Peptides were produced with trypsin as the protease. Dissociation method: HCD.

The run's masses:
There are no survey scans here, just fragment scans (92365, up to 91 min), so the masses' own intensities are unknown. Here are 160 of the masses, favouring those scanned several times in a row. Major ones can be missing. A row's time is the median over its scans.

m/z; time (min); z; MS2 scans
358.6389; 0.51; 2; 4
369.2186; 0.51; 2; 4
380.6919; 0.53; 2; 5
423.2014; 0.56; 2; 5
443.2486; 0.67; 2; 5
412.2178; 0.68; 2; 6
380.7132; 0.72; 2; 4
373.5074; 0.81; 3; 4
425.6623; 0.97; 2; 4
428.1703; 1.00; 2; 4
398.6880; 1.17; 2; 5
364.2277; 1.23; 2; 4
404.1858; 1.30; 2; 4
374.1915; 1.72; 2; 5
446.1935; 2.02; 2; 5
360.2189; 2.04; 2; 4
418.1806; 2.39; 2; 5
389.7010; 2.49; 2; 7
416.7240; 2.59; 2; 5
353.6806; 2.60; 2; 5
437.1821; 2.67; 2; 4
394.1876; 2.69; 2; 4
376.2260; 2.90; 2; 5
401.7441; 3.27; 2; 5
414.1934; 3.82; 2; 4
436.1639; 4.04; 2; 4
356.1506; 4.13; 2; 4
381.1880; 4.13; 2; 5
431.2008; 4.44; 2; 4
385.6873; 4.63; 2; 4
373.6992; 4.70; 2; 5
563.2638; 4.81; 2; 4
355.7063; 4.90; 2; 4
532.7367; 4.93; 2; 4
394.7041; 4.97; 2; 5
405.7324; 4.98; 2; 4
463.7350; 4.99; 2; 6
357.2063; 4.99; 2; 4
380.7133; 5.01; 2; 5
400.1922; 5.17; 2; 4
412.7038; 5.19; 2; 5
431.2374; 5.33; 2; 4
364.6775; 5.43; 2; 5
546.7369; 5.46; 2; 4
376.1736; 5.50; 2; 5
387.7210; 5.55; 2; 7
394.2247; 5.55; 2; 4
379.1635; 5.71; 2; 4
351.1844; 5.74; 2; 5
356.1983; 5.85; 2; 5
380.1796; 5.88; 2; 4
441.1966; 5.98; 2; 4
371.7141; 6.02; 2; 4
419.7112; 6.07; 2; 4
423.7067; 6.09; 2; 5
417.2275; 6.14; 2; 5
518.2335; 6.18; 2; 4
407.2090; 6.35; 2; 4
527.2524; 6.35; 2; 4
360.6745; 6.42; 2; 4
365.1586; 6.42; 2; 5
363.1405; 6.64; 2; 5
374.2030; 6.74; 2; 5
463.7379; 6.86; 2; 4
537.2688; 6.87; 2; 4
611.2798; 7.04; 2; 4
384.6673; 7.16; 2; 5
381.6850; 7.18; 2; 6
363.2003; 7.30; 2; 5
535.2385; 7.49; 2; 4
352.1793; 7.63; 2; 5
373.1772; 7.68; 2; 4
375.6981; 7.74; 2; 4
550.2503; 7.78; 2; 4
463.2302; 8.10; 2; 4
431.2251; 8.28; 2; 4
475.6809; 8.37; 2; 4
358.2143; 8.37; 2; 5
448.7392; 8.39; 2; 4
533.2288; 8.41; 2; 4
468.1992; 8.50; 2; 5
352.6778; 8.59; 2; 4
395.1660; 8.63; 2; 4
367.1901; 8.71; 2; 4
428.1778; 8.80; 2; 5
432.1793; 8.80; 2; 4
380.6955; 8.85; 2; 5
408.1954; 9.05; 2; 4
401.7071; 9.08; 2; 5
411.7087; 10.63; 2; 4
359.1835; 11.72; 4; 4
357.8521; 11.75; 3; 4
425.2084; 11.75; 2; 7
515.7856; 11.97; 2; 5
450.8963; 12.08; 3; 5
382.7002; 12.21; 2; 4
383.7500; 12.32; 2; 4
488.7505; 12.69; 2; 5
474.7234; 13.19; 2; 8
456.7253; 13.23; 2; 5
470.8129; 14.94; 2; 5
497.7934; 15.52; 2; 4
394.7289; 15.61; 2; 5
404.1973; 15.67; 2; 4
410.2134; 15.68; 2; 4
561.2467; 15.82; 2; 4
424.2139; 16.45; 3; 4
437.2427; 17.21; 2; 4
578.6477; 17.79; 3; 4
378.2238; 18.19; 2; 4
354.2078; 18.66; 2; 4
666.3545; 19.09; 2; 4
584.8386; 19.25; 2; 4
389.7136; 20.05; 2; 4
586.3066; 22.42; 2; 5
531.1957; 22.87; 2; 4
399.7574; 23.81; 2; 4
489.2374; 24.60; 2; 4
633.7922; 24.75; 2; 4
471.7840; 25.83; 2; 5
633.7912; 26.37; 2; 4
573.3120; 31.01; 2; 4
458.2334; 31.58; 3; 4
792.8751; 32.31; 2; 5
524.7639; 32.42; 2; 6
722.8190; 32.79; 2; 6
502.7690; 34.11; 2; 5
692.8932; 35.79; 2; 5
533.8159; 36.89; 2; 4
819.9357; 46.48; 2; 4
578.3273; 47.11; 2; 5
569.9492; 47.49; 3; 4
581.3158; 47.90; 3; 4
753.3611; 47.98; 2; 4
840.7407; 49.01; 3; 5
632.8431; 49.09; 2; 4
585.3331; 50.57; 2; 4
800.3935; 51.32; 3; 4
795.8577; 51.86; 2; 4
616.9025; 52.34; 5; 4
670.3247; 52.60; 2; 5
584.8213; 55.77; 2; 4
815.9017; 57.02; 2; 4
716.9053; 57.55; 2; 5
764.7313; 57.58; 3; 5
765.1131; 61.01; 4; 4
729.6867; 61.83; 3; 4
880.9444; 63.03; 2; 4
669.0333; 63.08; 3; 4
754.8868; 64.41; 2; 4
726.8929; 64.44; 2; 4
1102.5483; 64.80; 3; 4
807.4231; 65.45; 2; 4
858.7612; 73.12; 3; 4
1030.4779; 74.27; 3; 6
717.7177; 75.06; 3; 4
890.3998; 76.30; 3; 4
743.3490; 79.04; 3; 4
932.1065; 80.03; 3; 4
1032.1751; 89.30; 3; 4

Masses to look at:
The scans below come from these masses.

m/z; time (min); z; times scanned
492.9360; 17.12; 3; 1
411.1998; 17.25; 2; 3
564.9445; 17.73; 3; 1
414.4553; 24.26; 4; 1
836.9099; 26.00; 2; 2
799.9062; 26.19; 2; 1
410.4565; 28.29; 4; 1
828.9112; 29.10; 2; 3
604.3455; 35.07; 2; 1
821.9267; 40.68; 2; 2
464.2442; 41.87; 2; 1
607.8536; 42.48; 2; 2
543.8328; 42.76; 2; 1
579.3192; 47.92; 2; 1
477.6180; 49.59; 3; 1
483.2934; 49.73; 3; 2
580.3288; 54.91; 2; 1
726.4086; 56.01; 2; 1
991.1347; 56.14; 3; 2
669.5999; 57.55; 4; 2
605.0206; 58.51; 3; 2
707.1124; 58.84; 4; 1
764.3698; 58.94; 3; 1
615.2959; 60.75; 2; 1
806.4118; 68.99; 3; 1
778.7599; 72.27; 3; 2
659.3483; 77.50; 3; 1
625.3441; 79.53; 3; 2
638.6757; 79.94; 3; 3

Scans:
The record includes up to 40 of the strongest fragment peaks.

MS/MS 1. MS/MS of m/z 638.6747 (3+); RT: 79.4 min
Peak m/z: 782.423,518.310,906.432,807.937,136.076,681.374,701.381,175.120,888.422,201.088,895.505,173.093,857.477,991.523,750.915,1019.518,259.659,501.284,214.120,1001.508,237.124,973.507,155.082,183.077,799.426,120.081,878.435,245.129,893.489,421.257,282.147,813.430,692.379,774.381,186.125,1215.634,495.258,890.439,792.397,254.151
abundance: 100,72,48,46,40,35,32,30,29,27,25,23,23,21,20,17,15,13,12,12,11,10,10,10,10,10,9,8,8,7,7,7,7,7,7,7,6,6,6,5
Putative IDs: no reliable match

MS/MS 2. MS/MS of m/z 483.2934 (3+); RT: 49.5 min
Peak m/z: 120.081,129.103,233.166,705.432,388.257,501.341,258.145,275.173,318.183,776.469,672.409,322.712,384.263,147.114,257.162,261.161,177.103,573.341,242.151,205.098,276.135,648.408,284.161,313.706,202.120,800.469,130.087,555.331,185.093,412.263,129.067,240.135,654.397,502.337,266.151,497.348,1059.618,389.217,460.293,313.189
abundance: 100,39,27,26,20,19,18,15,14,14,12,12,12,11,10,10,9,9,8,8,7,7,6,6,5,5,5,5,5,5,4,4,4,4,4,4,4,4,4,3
Putative IDs:
- FLKPSVAGFLLQK	very high
Marked peaks:
y1 147.114
y2 275.173
y3 388.257
y4 501.341
y5 648.408
y6 705.432
y7 776.469
y10 1059.618
b2 261.161
b5 573.341
b6 672.409
b8 800.469
y1-H2O 129.103
y1-NH3 130.087
y2-H2O 257.162
y2-NH3 258.145
b5-H2O 555.331
b6-H2O 654.397
a2 233.166
internal-AG 129.067
internal-GF-CO 177.103
internal-PS 185.093
internal-GF 205.098
internal-LQ 242.151
internal-PSV-H2O 266.151
internal-AGF 276.135
internal-PSV 284.161
internal-KPS 313.189
internal-GFL 318.183
internal-AGFL 389.217
imm F 120.081

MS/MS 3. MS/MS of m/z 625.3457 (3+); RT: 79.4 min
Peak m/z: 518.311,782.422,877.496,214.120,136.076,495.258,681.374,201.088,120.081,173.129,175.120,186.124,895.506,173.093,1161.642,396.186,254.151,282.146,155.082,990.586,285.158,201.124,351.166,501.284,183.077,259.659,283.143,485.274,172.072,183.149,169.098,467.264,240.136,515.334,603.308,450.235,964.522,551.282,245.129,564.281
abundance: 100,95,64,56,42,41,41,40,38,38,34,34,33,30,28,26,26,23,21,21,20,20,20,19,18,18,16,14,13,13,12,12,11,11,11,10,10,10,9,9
Putative IDs: none found

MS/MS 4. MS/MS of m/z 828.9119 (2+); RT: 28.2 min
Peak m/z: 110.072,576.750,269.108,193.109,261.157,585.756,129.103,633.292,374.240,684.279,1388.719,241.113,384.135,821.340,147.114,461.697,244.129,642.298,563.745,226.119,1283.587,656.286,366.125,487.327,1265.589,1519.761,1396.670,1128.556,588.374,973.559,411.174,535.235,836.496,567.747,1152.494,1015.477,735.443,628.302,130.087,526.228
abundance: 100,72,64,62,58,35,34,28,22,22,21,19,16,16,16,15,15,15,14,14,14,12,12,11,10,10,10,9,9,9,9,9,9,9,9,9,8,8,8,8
Putative IDs:
- HMDGSGVHTFTLINK	very high
Marked peaks:
y1 147.114
y2 261.157
y3 374.240
y4 487.327
y5 588.374
y6 735.443
y7 836.496
y8 973.559
y13 1388.719
y14 1519.761
b2 269.108
b3 384.135
b7 684.279
b8 821.340
b8(2+) 411.174
b9(2+) 461.697
b10(2+) 535.235
b11(2+) 585.756
b12 1283.587
b12(2+) 642.298
b13 1396.670
y1-H2O 129.103
y1-NH3 130.087
y2-NH3 244.129
b3-H2O 366.125
b10-H2O(2+) 526.228
b11-H2O 1152.494
b11-H2O(2+) 576.750
b12-H2O 1265.589
b12-H2O(2+) 633.292
a2 241.113
a7 656.286
imm H 110.072

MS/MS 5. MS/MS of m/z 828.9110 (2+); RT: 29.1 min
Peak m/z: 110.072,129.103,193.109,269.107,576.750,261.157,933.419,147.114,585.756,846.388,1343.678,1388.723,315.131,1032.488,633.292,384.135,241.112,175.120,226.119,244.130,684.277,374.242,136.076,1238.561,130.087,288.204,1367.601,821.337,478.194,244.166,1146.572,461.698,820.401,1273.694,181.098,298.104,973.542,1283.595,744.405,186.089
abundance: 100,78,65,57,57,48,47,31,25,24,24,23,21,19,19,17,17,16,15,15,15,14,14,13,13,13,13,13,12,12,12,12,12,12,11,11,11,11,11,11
Same precursor as scan 4. Recurring here: scan 4's b9(2+), b11(2+), b12, y1, y2, y3, y8 and y13.
Putative IDs:
- HMDGSGVHTFTLINK	very high
Marked peaks:
y1 147.114
y2 261.157
y3 374.242
y8 973.542
y12 1273.694
y13 1388.723
b2 269.107
b3 384.135
b7 684.277
b8 821.337
b9(2+) 461.698
b11(2+) 585.756
b12 1283.595
y1-H2O 129.103
y1-NH3 130.087
y2-NH3 244.130
b11-H2O(2+) 576.750
b12-H2O(2+) 633.292
a2 241.112
prec-NH3(2+) 820.401
imm H 110.072

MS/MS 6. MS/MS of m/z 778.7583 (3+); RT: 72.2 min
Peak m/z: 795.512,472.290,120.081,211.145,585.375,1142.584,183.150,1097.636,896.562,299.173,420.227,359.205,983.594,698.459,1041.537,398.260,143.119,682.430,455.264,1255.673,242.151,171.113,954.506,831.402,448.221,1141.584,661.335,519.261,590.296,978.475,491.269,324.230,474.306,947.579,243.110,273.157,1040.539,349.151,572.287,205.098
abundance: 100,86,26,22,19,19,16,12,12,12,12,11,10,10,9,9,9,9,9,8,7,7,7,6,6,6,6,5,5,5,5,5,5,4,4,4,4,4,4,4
Putative IDs:
- FGSGVAAASTFLQNSTPLIPSRI	high
Marked peaks:
y4 472.290
y5 585.375
y6 698.459
y7 795.512
y7(2+) 398.260
y8 896.562
y9 983.594
y10 1097.636
b2 205.098
b4 349.151
b5 448.221
b6 519.261
b7 590.296
b8 661.335
y4-NH3 455.264
b7-H2O 572.287
b10-H2O 831.402
b11-H2O 978.475
a5 420.227
internal-VA-CO 143.119
internal-VA 171.113
internal-PL-CO 183.150
internal-PL 211.145
internal-LQ 242.151
internal-QN 243.110
internal-GVAA 299.173
internal-PLI 324.230
imm F 120.081

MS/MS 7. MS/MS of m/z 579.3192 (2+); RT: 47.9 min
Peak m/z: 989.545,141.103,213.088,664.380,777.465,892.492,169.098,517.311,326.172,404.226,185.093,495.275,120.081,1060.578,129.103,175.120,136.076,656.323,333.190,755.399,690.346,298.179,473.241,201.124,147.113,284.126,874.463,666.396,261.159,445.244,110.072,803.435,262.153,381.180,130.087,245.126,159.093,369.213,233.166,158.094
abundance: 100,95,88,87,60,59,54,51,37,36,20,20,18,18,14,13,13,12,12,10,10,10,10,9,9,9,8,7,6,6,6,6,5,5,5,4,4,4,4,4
Putative IDs:
- PAPDIFLAASR	very high
Marked peaks:
y1 175.120
y2 262.153
y3 333.190
y4 404.226
y5 517.311
y6 664.380
y7 777.465
y8 892.492
y9 989.545
y9(2+) 495.275
y10 1060.578
b2 169.098
b4 381.180
y1-NH3 158.094
y2-NH3 245.126
a2 141.103
internal-PD-CO 185.093
internal-PD 213.088
internal-IF-CO 233.166
internal-IF 261.159
internal-APD 284.126
internal-PDI 326.172
internal-PDIF 473.241
imm F 120.081

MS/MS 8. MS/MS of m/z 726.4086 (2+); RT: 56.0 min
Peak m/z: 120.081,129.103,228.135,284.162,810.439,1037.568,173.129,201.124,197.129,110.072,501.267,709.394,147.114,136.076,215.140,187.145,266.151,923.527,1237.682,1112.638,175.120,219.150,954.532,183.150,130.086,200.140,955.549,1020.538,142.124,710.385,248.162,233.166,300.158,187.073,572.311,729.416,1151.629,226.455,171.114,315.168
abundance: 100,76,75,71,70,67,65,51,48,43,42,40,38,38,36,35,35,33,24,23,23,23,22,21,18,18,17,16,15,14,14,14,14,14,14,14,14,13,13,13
Putative IDs:
- LTSINLTSNFLTK	very high
Marked peaks:
y1 147.114
y2 248.162
y6 709.394
y7 810.439
y8 923.527
y9 1037.568
y11 1237.682
b2 215.140
y1-H2O 129.103
y1-NH3 130.086
y9-NH3 1020.538
b2-H2O 197.129
b3-H2O 284.162
a2 187.145
internal-SI-CO 173.129
internal-IN-CO 200.140
internal-SI 201.124
internal-IN 228.135
internal-SIN 315.168
imm F 120.081

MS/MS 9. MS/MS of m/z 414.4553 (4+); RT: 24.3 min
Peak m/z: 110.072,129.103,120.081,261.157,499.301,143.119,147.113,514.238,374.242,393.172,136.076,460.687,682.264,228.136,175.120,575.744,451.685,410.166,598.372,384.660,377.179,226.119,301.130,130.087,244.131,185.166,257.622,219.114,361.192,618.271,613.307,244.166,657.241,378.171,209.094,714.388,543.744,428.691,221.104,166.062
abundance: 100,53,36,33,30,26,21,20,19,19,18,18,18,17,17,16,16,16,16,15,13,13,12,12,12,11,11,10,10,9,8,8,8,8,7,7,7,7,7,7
Putative IDs:
- HM(ox)D(-h2o)GSGVHTFTLINK	very low
- HM(ox)DGS(-h2o)GVHTFTLINK	very low
- HM(ox)DGSGVHT(-h2o)FTLINK	very low
The site of the modification is ambiguous.
Marked peaks (first sequence):
y1 147.113
y2 261.157
y3 374.242
y4(2+) 244.166
b7 682.264
b8(2+) 410.166
b9(2+) 460.687
y1-H2O 129.103
y1-NH3 130.087
y2-NH3 244.131
b2-CH4SO 221.104
b9-H2O(2+) 451.685
b11-H2O(2+) 575.744
internal-IN 228.136
imm H 110.072
imm F 120.081

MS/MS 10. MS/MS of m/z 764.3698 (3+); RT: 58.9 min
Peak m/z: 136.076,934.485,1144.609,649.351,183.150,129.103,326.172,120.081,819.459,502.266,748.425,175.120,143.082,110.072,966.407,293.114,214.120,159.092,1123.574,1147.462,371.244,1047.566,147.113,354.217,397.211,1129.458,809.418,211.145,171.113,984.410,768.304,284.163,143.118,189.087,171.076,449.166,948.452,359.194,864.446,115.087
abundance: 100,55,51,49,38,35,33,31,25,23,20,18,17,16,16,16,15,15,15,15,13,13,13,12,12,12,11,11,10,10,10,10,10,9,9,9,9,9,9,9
Putative IDs:
- TPHNFQDGSYPIDAVFMPVR	high
Marked peaks:
y1 175.120
y3 371.244
y5 649.351
y6 748.425
y7 819.459
y8 934.485
y9 1047.566
y10 1144.609
b9 984.410
b10 1147.462
y3-NH3 354.217
b9-H2O 966.407
b10-H2O 1129.458
a2 171.113
internal-PI-CO 183.150
internal-PI 211.145
internal-PID 326.172
internal-PIDA 397.211
imm H 110.072
imm F 120.081
imm Y 136.076

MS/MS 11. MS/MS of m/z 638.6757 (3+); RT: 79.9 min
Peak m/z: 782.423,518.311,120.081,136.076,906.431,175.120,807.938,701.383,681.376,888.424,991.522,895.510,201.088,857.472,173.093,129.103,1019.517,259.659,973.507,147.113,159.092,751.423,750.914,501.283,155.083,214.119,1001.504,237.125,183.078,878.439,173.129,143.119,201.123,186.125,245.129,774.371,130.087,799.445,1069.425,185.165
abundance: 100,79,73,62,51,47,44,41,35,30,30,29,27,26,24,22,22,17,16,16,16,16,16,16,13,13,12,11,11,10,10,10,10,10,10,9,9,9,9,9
Putative IDs: no reliable match

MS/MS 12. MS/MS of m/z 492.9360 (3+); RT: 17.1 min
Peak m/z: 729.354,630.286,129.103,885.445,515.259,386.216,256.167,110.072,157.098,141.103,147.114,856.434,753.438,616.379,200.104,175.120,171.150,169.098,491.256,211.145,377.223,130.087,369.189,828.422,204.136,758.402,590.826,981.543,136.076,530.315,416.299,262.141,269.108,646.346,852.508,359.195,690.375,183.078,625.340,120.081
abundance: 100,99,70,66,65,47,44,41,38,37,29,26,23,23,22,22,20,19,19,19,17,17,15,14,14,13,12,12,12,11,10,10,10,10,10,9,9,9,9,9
Putative IDs:
- PAQAQEVHAELRK	very high
Marked peaks:
y1 147.114
y3 416.299
y5 616.379
y6 753.438
y6(2+) 377.223
y7 852.508
y8 981.543
y10(2+) 590.826
y12(2+) 690.375
b2 169.098
y1-H2O 129.103
y1-NH3 130.087
y11-NH3(2+) 646.346
a2 141.103
imm H 110.072

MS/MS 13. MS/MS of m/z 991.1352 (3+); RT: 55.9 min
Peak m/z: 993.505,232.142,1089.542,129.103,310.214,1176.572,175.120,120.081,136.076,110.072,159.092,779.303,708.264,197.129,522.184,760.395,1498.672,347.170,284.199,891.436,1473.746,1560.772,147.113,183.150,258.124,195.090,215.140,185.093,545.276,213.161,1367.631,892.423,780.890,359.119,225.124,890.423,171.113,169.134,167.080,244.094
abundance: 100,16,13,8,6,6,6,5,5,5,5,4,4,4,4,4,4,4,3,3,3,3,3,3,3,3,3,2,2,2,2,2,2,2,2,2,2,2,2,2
Putative IDs:
- STASDFPPHQEIGMPSLSPTMTEGNIAR	high
Marked peaks:
y1 175.120
y7 760.395
y8 891.436
y10 1089.542
y10(2+) 545.276
y11 1176.572
y14 1473.746
b13 1367.631
b14 1498.672
imm H 110.072
imm F 120.081

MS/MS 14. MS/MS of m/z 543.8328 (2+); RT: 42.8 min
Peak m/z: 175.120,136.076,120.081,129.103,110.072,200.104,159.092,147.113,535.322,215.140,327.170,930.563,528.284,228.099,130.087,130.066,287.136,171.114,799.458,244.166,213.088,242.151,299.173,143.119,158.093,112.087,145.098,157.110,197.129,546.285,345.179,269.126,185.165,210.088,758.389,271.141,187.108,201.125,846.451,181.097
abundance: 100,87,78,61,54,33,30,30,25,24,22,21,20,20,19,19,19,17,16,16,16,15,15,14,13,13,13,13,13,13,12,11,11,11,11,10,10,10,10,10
Putative IDs:
- RPFLWVIR	low
Marked peaks:
y1 175.120
y7 930.563
b6 799.458
y1-H2O 157.110
y1-NH3 158.093
prec-NH3(2+) 535.322
imm R-NH3 112.087
imm F 120.081
imm W 159.092

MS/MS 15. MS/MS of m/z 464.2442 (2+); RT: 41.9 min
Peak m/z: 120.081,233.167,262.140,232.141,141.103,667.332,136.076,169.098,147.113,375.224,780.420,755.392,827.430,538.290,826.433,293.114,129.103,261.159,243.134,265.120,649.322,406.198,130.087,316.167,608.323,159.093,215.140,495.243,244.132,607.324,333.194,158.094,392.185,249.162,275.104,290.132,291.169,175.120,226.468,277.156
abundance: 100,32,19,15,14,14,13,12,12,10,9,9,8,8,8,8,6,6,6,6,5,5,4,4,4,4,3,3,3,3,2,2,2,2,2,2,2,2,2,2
Putative IDs:
- FLEYLDK	high
Marked peaks:
y1 147.113
y2 262.140
y3 375.224
y4 538.290
y5 667.332
y6 780.420
b2 261.159
y1-H2O 129.103
y1-NH3 130.087
y2-H2O 244.132
y5-H2O 649.322
a2 233.167
internal-LE-CO 215.140
internal-LE 243.134
internal-YL-CO 249.162
internal-EY-CO 265.120
internal-EY-H2O 275.104
internal-YL 277.156
internal-EY 293.114
internal-YLD 392.185
internal-LEY 406.198
imm F 120.081
imm Y 136.076

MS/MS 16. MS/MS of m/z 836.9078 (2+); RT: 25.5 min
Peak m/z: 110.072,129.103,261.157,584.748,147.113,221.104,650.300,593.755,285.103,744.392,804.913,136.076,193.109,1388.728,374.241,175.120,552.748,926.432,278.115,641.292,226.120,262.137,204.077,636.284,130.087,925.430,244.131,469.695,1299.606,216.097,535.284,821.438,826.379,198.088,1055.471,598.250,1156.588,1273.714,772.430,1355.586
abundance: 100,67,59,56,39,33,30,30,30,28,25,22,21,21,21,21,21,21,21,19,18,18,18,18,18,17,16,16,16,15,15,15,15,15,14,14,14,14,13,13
Relative to scan 4, this peptide measures about 15.99 Da heavier. Recurring here: scan 4's y1, y2, y3 and y13. Shifted by that mass, divided by the ion's charge: that scan's b2 to 285.103, b9(2+) to 469.695, b11(2+) to 593.755, b12(2+) to 650.300.
Putative IDs:
- HM(ox)DGSGVHTFTLINK	very high
Marked peaks:
y1 147.113
y2 261.157
y3 374.241
y13 1388.728
b2 285.103
b9(2+) 469.695
b11(2+) 593.755
b12(2+) 650.300
y1-H2O 129.103
y1-NH3 130.087
y2-NH3 244.131
b2-CH4SO 221.104
b11-H2O(2+) 584.748
b12-H2O(2+) 641.292
prec-CH4SO(2+) 804.913
imm H 110.072

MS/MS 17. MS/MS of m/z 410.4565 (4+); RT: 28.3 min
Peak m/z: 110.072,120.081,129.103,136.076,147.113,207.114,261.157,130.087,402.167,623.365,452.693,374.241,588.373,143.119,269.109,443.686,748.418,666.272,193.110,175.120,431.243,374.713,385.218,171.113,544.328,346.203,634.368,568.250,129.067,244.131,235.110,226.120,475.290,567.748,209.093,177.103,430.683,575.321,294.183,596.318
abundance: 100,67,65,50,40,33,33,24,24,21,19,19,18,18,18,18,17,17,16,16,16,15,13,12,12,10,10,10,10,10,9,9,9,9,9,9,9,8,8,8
Putative IDs:
- HMDGS(-h2o)GVHTFTLINK	low
- HMD(-h2o)GSGVHTFTLINK	low
- HMDGSGVHT(-h2o)FTLINK	very low
The site of the modification is ambiguous.
Marked peaks (first sequence):
y1 147.113
y2 261.157
y3 374.241
y5 588.373
b2 269.109
b7 666.272
b8(2+) 402.167
b9(2+) 452.693
y1-H2O 129.103
y1-NH3 130.087
y2-NH3 244.131
b9-H2O(2+) 443.686
b11-H2O(2+) 567.748
internal-S(-h2o)GV 226.120
internal-FTLI 475.290
imm H 110.072
imm F 120.081
b11-H2O(2+) M+1 568.250

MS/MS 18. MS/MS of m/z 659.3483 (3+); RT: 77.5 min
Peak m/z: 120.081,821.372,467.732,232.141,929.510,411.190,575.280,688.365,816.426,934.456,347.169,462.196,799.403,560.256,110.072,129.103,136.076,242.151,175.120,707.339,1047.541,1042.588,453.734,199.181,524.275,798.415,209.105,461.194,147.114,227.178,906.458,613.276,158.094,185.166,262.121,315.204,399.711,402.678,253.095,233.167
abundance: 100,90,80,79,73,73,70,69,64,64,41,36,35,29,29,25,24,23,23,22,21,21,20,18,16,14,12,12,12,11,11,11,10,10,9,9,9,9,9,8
Putative IDs:
- AHHDVFNILLQLLDDGR	very high
Marked peaks:
y1 175.120
y2 232.141
y3 347.169
y4 462.196
y5 575.280
y6 688.365
y7 816.426
y8 929.510
y9 1042.588
b2 209.105
b4 461.194
b5 560.256
b7 821.372
b7(2+) 411.190
b8 934.456
b8(2+) 467.732
b9 1047.541
b9(2+) 524.275
y1-NH3 158.094
y7-H2O 798.415
y7-NH3 799.403
y7-H2O(2+) 399.711
b7-NH3(2+) 402.678
a8 906.458
internal-IL-CO 199.181
internal-IL 227.178
internal-LQ 242.151
internal-HD 253.095
internal-FN 262.121
imm H 110.072
imm F 120.081

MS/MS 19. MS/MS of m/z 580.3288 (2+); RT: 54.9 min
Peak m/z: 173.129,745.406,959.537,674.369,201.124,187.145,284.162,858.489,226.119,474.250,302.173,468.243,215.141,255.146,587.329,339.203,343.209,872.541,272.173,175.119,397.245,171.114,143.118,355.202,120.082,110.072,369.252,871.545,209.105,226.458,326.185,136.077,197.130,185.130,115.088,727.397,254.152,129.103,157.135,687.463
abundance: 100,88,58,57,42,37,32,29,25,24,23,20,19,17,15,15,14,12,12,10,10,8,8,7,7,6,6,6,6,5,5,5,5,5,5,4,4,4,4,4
Putative IDs:
- SITLASLMAPR	very high
Marked peaks:
y1 175.119
y2 272.173
y3 343.209
y4 474.250
y5 587.329
y6 674.369
y7 745.406
y8 858.489
y9 959.537
b2 201.124
b3 302.173
y2-NH3 255.146
y3-NH3 326.185
y7-H2O 727.397
b3-H2O 284.162
b4-H2O 397.245
a2 173.129
internal-LA-CO 157.135
internal-LA 185.130
internal-IT-CO 187.145
internal-IT-H2O 197.130
internal-IT 215.141

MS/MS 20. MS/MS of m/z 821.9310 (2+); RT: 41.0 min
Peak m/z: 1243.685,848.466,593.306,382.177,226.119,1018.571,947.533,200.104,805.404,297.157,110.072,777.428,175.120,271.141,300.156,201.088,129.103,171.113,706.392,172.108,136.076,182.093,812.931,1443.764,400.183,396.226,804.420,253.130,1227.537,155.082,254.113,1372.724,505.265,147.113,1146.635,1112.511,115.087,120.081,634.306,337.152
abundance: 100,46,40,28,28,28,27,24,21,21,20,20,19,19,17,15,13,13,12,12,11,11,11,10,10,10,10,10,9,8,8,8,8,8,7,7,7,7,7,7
Putative IDs:
- QAAEPQAVAALPTYGR	very high
Marked peaks:
y1 175.120
y5 593.306
y6 706.392
y7 777.428
y8 848.466
y9 947.533
y10 1018.571
y11 1146.635
y12 1243.685
y13 1372.724
y14 1443.764
b2 200.104
b3 271.141
b4 400.183
b2-H2O 182.093
b3-H2O 253.130
b3-NH3 254.113
b4-H2O 382.177
a2 172.108
prec-H2O(2+) 812.931
internal-AE 201.088
internal-PQ 226.119
internal-PQA 297.157
internal-PQAV 396.226
imm Y 136.076
Probably mixed in: LGELDSYEVEGAETK, 2+, precursor 820.39. Ions: y1 147.113, b2 171.113, b3 300.156, y5 505.265, y6 634.306, y10 1112.511, y11 1227.537

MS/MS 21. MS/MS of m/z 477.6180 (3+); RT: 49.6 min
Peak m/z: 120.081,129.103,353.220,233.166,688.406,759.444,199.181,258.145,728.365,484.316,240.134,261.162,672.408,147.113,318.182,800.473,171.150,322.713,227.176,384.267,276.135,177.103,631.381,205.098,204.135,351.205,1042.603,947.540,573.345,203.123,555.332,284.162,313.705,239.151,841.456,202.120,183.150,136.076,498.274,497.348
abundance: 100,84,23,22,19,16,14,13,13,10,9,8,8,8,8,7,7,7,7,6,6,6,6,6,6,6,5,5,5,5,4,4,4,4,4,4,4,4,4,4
Against scan 2, this peptide measures about 17.03 Da lighter. Shared peaks include that scan's b2, b5, b6, b8 and y1. Shifted by that mass: scan 2's y2 to 258.145, y4 to 484.316, y5 to 631.381, y6 to 688.406, y7 to 759.444.
Putative IDs:
- FLKPSVAGFLLQ(-nh3)K	moderate
Marked peaks:
y1 147.113
y2 258.145
y4 484.316
y5 631.381
y6 688.406
y7 759.444
y10 1042.603
b2 261.162
b5 573.345
b6 672.408
b8 800.473
b9 947.540
y1-H2O 129.103
y2-H2O 240.134
y3-H2O 353.220
b5-H2O 555.332
a2 233.166
internal-GF-CO 177.103
internal-LL-CO 199.181
internal-GF 205.098
internal-LL 227.176
internal-AGF 276.135
internal-PSV 284.162
internal-GFL 318.182
imm F 120.081

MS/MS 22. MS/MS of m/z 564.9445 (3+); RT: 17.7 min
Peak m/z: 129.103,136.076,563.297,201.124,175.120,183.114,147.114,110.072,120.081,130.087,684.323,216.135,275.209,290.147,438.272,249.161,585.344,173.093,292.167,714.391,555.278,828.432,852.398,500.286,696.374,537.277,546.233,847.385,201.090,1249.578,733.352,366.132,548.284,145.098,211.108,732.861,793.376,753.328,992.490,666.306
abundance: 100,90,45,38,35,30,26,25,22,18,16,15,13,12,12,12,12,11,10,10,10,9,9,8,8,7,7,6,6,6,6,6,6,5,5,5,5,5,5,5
Putative IDs:
- EVSKEEYNEFYKK	very high
Marked peaks:
y1 147.114
y2 275.209
y3 438.272
y4 585.344
y5 714.391
y6 828.432
y9 1249.578
y11(2+) 732.861
y1-H2O 129.103
y1-NH3 130.087
y5-H2O 696.374
b2-H2O 211.108
b5-H2O 555.278
b6-H2O 684.323
b7-H2O 847.385
b9-NH3(2+) 546.233
a2 201.124
internal-SK 216.135
internal-YK 292.167
imm F 120.081
imm Y 136.076

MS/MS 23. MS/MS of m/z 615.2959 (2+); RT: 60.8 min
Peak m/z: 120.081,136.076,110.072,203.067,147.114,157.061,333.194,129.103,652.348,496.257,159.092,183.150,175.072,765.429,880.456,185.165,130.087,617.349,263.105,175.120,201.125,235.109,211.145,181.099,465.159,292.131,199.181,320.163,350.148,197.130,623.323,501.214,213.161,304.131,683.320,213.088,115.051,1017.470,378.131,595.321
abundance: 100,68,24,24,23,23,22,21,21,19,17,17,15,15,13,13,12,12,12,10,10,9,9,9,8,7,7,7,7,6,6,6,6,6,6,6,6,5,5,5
Putative IDs:
- SDFDLGVYWK	low
- SDFDIGVYWK	low
The sequence fits with Ile and with Leu.
Marked peaks (first sequence):
y1 147.114
y2 333.194
y3 496.257
y4 595.321
y5 652.348
y6 765.429
y7 880.456
b2 203.067
b4 465.159
y1-H2O 129.103
y1-NH3 130.087
a2 175.072
internal-DF-CO 235.109
internal-DF 263.105
internal-GVY 320.163
internal-YW 350.148
internal-DFD 378.131
imm F 120.081
imm Y 136.076
imm W 159.092

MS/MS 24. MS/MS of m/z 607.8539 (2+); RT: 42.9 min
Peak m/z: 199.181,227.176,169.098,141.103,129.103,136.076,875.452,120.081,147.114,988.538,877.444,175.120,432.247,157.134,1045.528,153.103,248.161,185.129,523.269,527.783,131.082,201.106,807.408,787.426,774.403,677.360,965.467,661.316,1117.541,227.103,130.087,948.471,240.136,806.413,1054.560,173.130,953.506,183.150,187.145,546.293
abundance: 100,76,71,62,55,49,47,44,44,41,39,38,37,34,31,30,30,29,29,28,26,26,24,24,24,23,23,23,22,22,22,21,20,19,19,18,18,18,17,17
Putative IDs:
- ILLTIDNPTSK	very high
Marked peaks:
y1 147.114
y4 432.247
y5 546.293
y6 661.316
y7 774.403
y8 875.452
y9 988.538
b2 227.176
y1-H2O 129.103
y1-NH3 130.087
a2 199.181

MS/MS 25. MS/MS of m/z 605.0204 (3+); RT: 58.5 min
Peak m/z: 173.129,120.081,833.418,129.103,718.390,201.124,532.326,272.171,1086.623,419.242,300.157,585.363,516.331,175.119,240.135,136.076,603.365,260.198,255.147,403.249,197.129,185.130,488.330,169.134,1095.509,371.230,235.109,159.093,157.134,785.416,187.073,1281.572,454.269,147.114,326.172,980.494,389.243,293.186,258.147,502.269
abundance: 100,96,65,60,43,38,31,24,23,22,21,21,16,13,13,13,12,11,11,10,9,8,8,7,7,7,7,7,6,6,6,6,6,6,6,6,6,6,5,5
Putative IDs:
- SLALDVKPVTGFPVEKL	high
Marked peaks:
y2 260.198
y3 389.243
y5 585.363
y5(2+) 293.186
y10 1086.623
b2 201.124
y3-H2O 371.230
a2 173.129
internal-VTG-H2O 240.135
internal-VTG 258.147
internal-ALD 300.157
internal-PVE 326.172
internal-PVEK 454.269
internal-PVTGF 502.269
imm F 120.081

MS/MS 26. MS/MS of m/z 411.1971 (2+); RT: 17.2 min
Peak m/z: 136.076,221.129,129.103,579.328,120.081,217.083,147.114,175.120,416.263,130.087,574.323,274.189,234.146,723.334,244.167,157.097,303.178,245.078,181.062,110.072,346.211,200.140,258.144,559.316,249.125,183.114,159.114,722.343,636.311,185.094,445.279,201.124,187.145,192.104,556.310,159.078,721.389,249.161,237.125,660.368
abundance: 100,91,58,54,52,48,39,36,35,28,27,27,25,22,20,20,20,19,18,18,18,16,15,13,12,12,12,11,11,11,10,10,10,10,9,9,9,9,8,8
Putative IDs: unknown

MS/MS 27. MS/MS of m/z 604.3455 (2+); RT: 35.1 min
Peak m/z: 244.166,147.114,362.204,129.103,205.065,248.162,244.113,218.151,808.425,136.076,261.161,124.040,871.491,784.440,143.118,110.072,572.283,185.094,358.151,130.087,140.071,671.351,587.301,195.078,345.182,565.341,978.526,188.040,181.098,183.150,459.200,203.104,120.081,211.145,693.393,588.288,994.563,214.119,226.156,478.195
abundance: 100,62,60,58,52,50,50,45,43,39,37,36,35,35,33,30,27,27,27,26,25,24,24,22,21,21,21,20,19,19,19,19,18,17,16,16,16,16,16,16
Putative IDs:
- VNPLLVGENPR	high
Marked peaks:
y5 572.283
y6 671.351
y7 784.440
y9 994.563
b2 214.119

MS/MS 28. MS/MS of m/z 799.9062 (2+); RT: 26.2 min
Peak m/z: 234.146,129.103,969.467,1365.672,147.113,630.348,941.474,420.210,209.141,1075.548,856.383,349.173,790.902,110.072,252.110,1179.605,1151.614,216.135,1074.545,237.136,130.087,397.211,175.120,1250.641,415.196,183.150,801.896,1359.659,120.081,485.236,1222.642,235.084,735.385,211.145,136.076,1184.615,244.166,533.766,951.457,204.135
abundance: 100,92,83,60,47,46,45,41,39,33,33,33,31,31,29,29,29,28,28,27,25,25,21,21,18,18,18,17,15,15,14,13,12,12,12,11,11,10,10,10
Putative IDs:
- EERPETNLPIADSK	very high
Marked peaks:
y1 147.113
y2 234.146
y3 349.173
y4 420.210
y6 630.348
y11 1184.615
y13(2+) 735.385
b3 415.196
b7 856.383
b8 969.467
b8(2+) 485.236
b9(2+) 533.766
b10 1179.605
b11 1250.641
b12 1365.672
y1-H2O 129.103
y1-NH3 130.087
y2-H2O 216.135
b8-H2O 951.457
a8 941.474
a10 1151.614
a11 1222.642
prec-H2O(2+) 790.902
internal-LP-CO 183.150
internal-LP 211.145
internal-PIAD 397.211

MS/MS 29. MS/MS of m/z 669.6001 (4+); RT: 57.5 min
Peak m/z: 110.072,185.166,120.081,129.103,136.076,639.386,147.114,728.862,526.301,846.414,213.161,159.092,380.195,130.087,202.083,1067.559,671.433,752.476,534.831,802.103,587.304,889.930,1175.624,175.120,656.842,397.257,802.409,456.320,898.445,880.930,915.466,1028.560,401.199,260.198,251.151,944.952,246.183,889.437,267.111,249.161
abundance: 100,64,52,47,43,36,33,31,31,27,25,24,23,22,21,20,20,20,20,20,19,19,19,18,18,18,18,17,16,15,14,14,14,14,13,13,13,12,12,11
Putative IDs:
- QPLIHDDLLFHYTDSQLIEHLK	high
Marked peaks:
y1 147.114
y2 260.198
y3 397.257
y4 526.301
y5 639.386
y6 752.476
b15(2+) 898.445
y1-H2O 129.103
y1-NH3 130.087
b7-H2O(2+) 401.199
b8-NH3 915.466
b10-NH3 1175.624
b11-NH3(2+) 656.842
b14-NH3(2+) 846.414
b15-H2O(2+) 889.437
b15-NH3(2+) 889.930
internal-IH 251.151
internal-EH 267.111
internal-IEH 380.195
imm H 110.072
imm F 120.081
imm Y 136.076

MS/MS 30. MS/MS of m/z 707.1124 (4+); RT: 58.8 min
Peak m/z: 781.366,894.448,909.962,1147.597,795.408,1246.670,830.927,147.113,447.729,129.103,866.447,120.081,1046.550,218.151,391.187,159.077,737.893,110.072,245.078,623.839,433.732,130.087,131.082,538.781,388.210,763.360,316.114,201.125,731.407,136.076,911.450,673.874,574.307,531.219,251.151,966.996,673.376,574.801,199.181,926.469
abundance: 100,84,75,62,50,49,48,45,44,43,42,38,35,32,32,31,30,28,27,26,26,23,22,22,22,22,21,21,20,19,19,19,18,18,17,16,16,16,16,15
Putative IDs:
- IHHYTEIISAADEVVTSIDRDELAK	very high
Marked peaks:
y1 147.113
y2 218.151
y6 731.407
y9 1046.550
y10 1147.597
y10(2+) 574.307
y11 1246.670
y11(2+) 623.839
y12(2+) 673.376
y13(2+) 737.893
y14(2+) 795.408
y15(2+) 830.927
y16(2+) 866.447
y17(2+) 909.962
b2 251.151
b3 388.210
b6 781.366
b6(2+) 391.187
b7 894.448
b7(2+) 447.729
y1-H2O 129.103
y1-NH3 130.087
y2-NH3 201.125
b6-H2O 763.360
b9-H2O(2+) 538.781
internal-SA-CO 131.082
internal-SA 159.077
internal-DE 245.078
internal-ADE 316.114
internal-HYTE 531.219
imm H 110.072
imm Y 136.076
y12(2+) M+1 673.874

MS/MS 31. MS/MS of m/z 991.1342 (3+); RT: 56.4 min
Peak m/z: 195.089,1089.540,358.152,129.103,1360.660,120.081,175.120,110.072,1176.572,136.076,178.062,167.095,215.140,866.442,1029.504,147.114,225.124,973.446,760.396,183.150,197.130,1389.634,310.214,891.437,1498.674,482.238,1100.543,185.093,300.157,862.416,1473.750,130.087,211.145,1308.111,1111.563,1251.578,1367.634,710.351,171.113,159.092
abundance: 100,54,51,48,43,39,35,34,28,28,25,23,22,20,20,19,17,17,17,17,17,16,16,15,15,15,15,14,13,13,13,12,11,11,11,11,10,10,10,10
The same precursor as scan 13. Shared peaks include that scan's b13, b14, y1, y7, y8, y10, y11 and y14.
Putative IDs:
- STASDFPPHQEIGMPSLSPTMTEGNIAR	high
Marked peaks:
y1 175.120
y7 760.396
y8 891.437
y10 1089.540
y11 1176.572
y14 1473.750
b13 1367.634
b14 1498.674
internal-EIG 300.157
imm H 110.072
imm F 120.081

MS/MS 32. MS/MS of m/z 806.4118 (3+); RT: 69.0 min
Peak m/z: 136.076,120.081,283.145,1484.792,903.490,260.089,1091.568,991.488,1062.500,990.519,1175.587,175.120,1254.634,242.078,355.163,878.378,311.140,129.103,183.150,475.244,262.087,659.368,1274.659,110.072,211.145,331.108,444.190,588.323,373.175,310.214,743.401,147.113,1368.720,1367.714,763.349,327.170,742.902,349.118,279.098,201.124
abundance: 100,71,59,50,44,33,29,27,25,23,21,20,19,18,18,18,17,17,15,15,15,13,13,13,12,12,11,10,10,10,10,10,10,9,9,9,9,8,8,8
Putative IDs:
- DGSIVNM(ox)SLPIVLAIDDEDKEK	high
Marked peaks:
y1 147.113
y6 763.349
y7 878.378
y9 1062.500
y10 1175.587
y11 1274.659
y13 1484.792
y13(2+) 742.902
b3 260.089
b4 373.175
y1-H2O 129.103
b3-H2O 242.078
b4-H2O 355.163
internal-PIV 310.214
internal-NM(ox)S-H2O 331.108
internal-NM(ox)S 349.118
y13(2+) M+1 743.401
Probably mixed in: FYYDLQSELYTSPFAIYHR, 3+, precursor 805.06. Ions: y1 175.120, b2 311.140, y3 475.244, y5 659.368, y7 903.490, y8 990.519, y9 1091.568, y10 1254.634, y11 1367.714

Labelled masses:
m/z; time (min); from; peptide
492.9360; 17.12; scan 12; PAQAQEVHAELRK
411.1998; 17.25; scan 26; unassigned
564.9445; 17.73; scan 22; EVSKEEYNEFYKK
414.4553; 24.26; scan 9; HM(ox)D(-h2o)GSGVHTFTLINK (only a guess)
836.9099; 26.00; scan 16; HM(ox)DGSGVHTFTLINK
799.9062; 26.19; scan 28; EERPETNLPIADSK
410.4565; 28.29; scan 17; HMDGS(-h2o)GVHTFTLINK (site uncertain)
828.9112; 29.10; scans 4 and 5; HMDGSGVHTFTLINK
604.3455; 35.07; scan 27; VNPLLVGENPR
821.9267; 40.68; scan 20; QAAEPQAVAALPTYGR
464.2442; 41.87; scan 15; FLEYLDK
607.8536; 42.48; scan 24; ILLTIDNPTSK
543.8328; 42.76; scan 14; RPFLWVIR (uncertain)
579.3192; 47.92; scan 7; PAPDIFLAASR
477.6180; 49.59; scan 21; FLKPSVAGFLLQ(-nh3)K (uncertain)
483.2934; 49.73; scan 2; FLKPSVAGFLLQK
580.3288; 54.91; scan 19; SITLASLMAPR
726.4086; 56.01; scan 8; LTSINLTSNFLTK
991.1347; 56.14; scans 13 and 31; STASDFPPHQEIGMPSLSPTMTEGNIAR
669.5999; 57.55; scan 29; QPLIHDDLLFHYTDSQLIEHLK
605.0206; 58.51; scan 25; SLALDVKPVTGFPVEKL
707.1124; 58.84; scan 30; IHHYTEIISAADEVVTSIDRDELAK
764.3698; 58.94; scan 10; TPHNFQDGSYPIDAVFMPVR
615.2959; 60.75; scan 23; SDFDLGVYWK (I or L uncertain)
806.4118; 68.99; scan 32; DGSIVNM(ox)SLPIVLAIDDEDKEK
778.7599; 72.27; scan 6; FGSGVAAASTFLQNSTPLIPSRI
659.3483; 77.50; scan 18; AHHDVFNILLQLLDDGR
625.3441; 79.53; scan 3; unassigned
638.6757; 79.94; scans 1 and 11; unassigned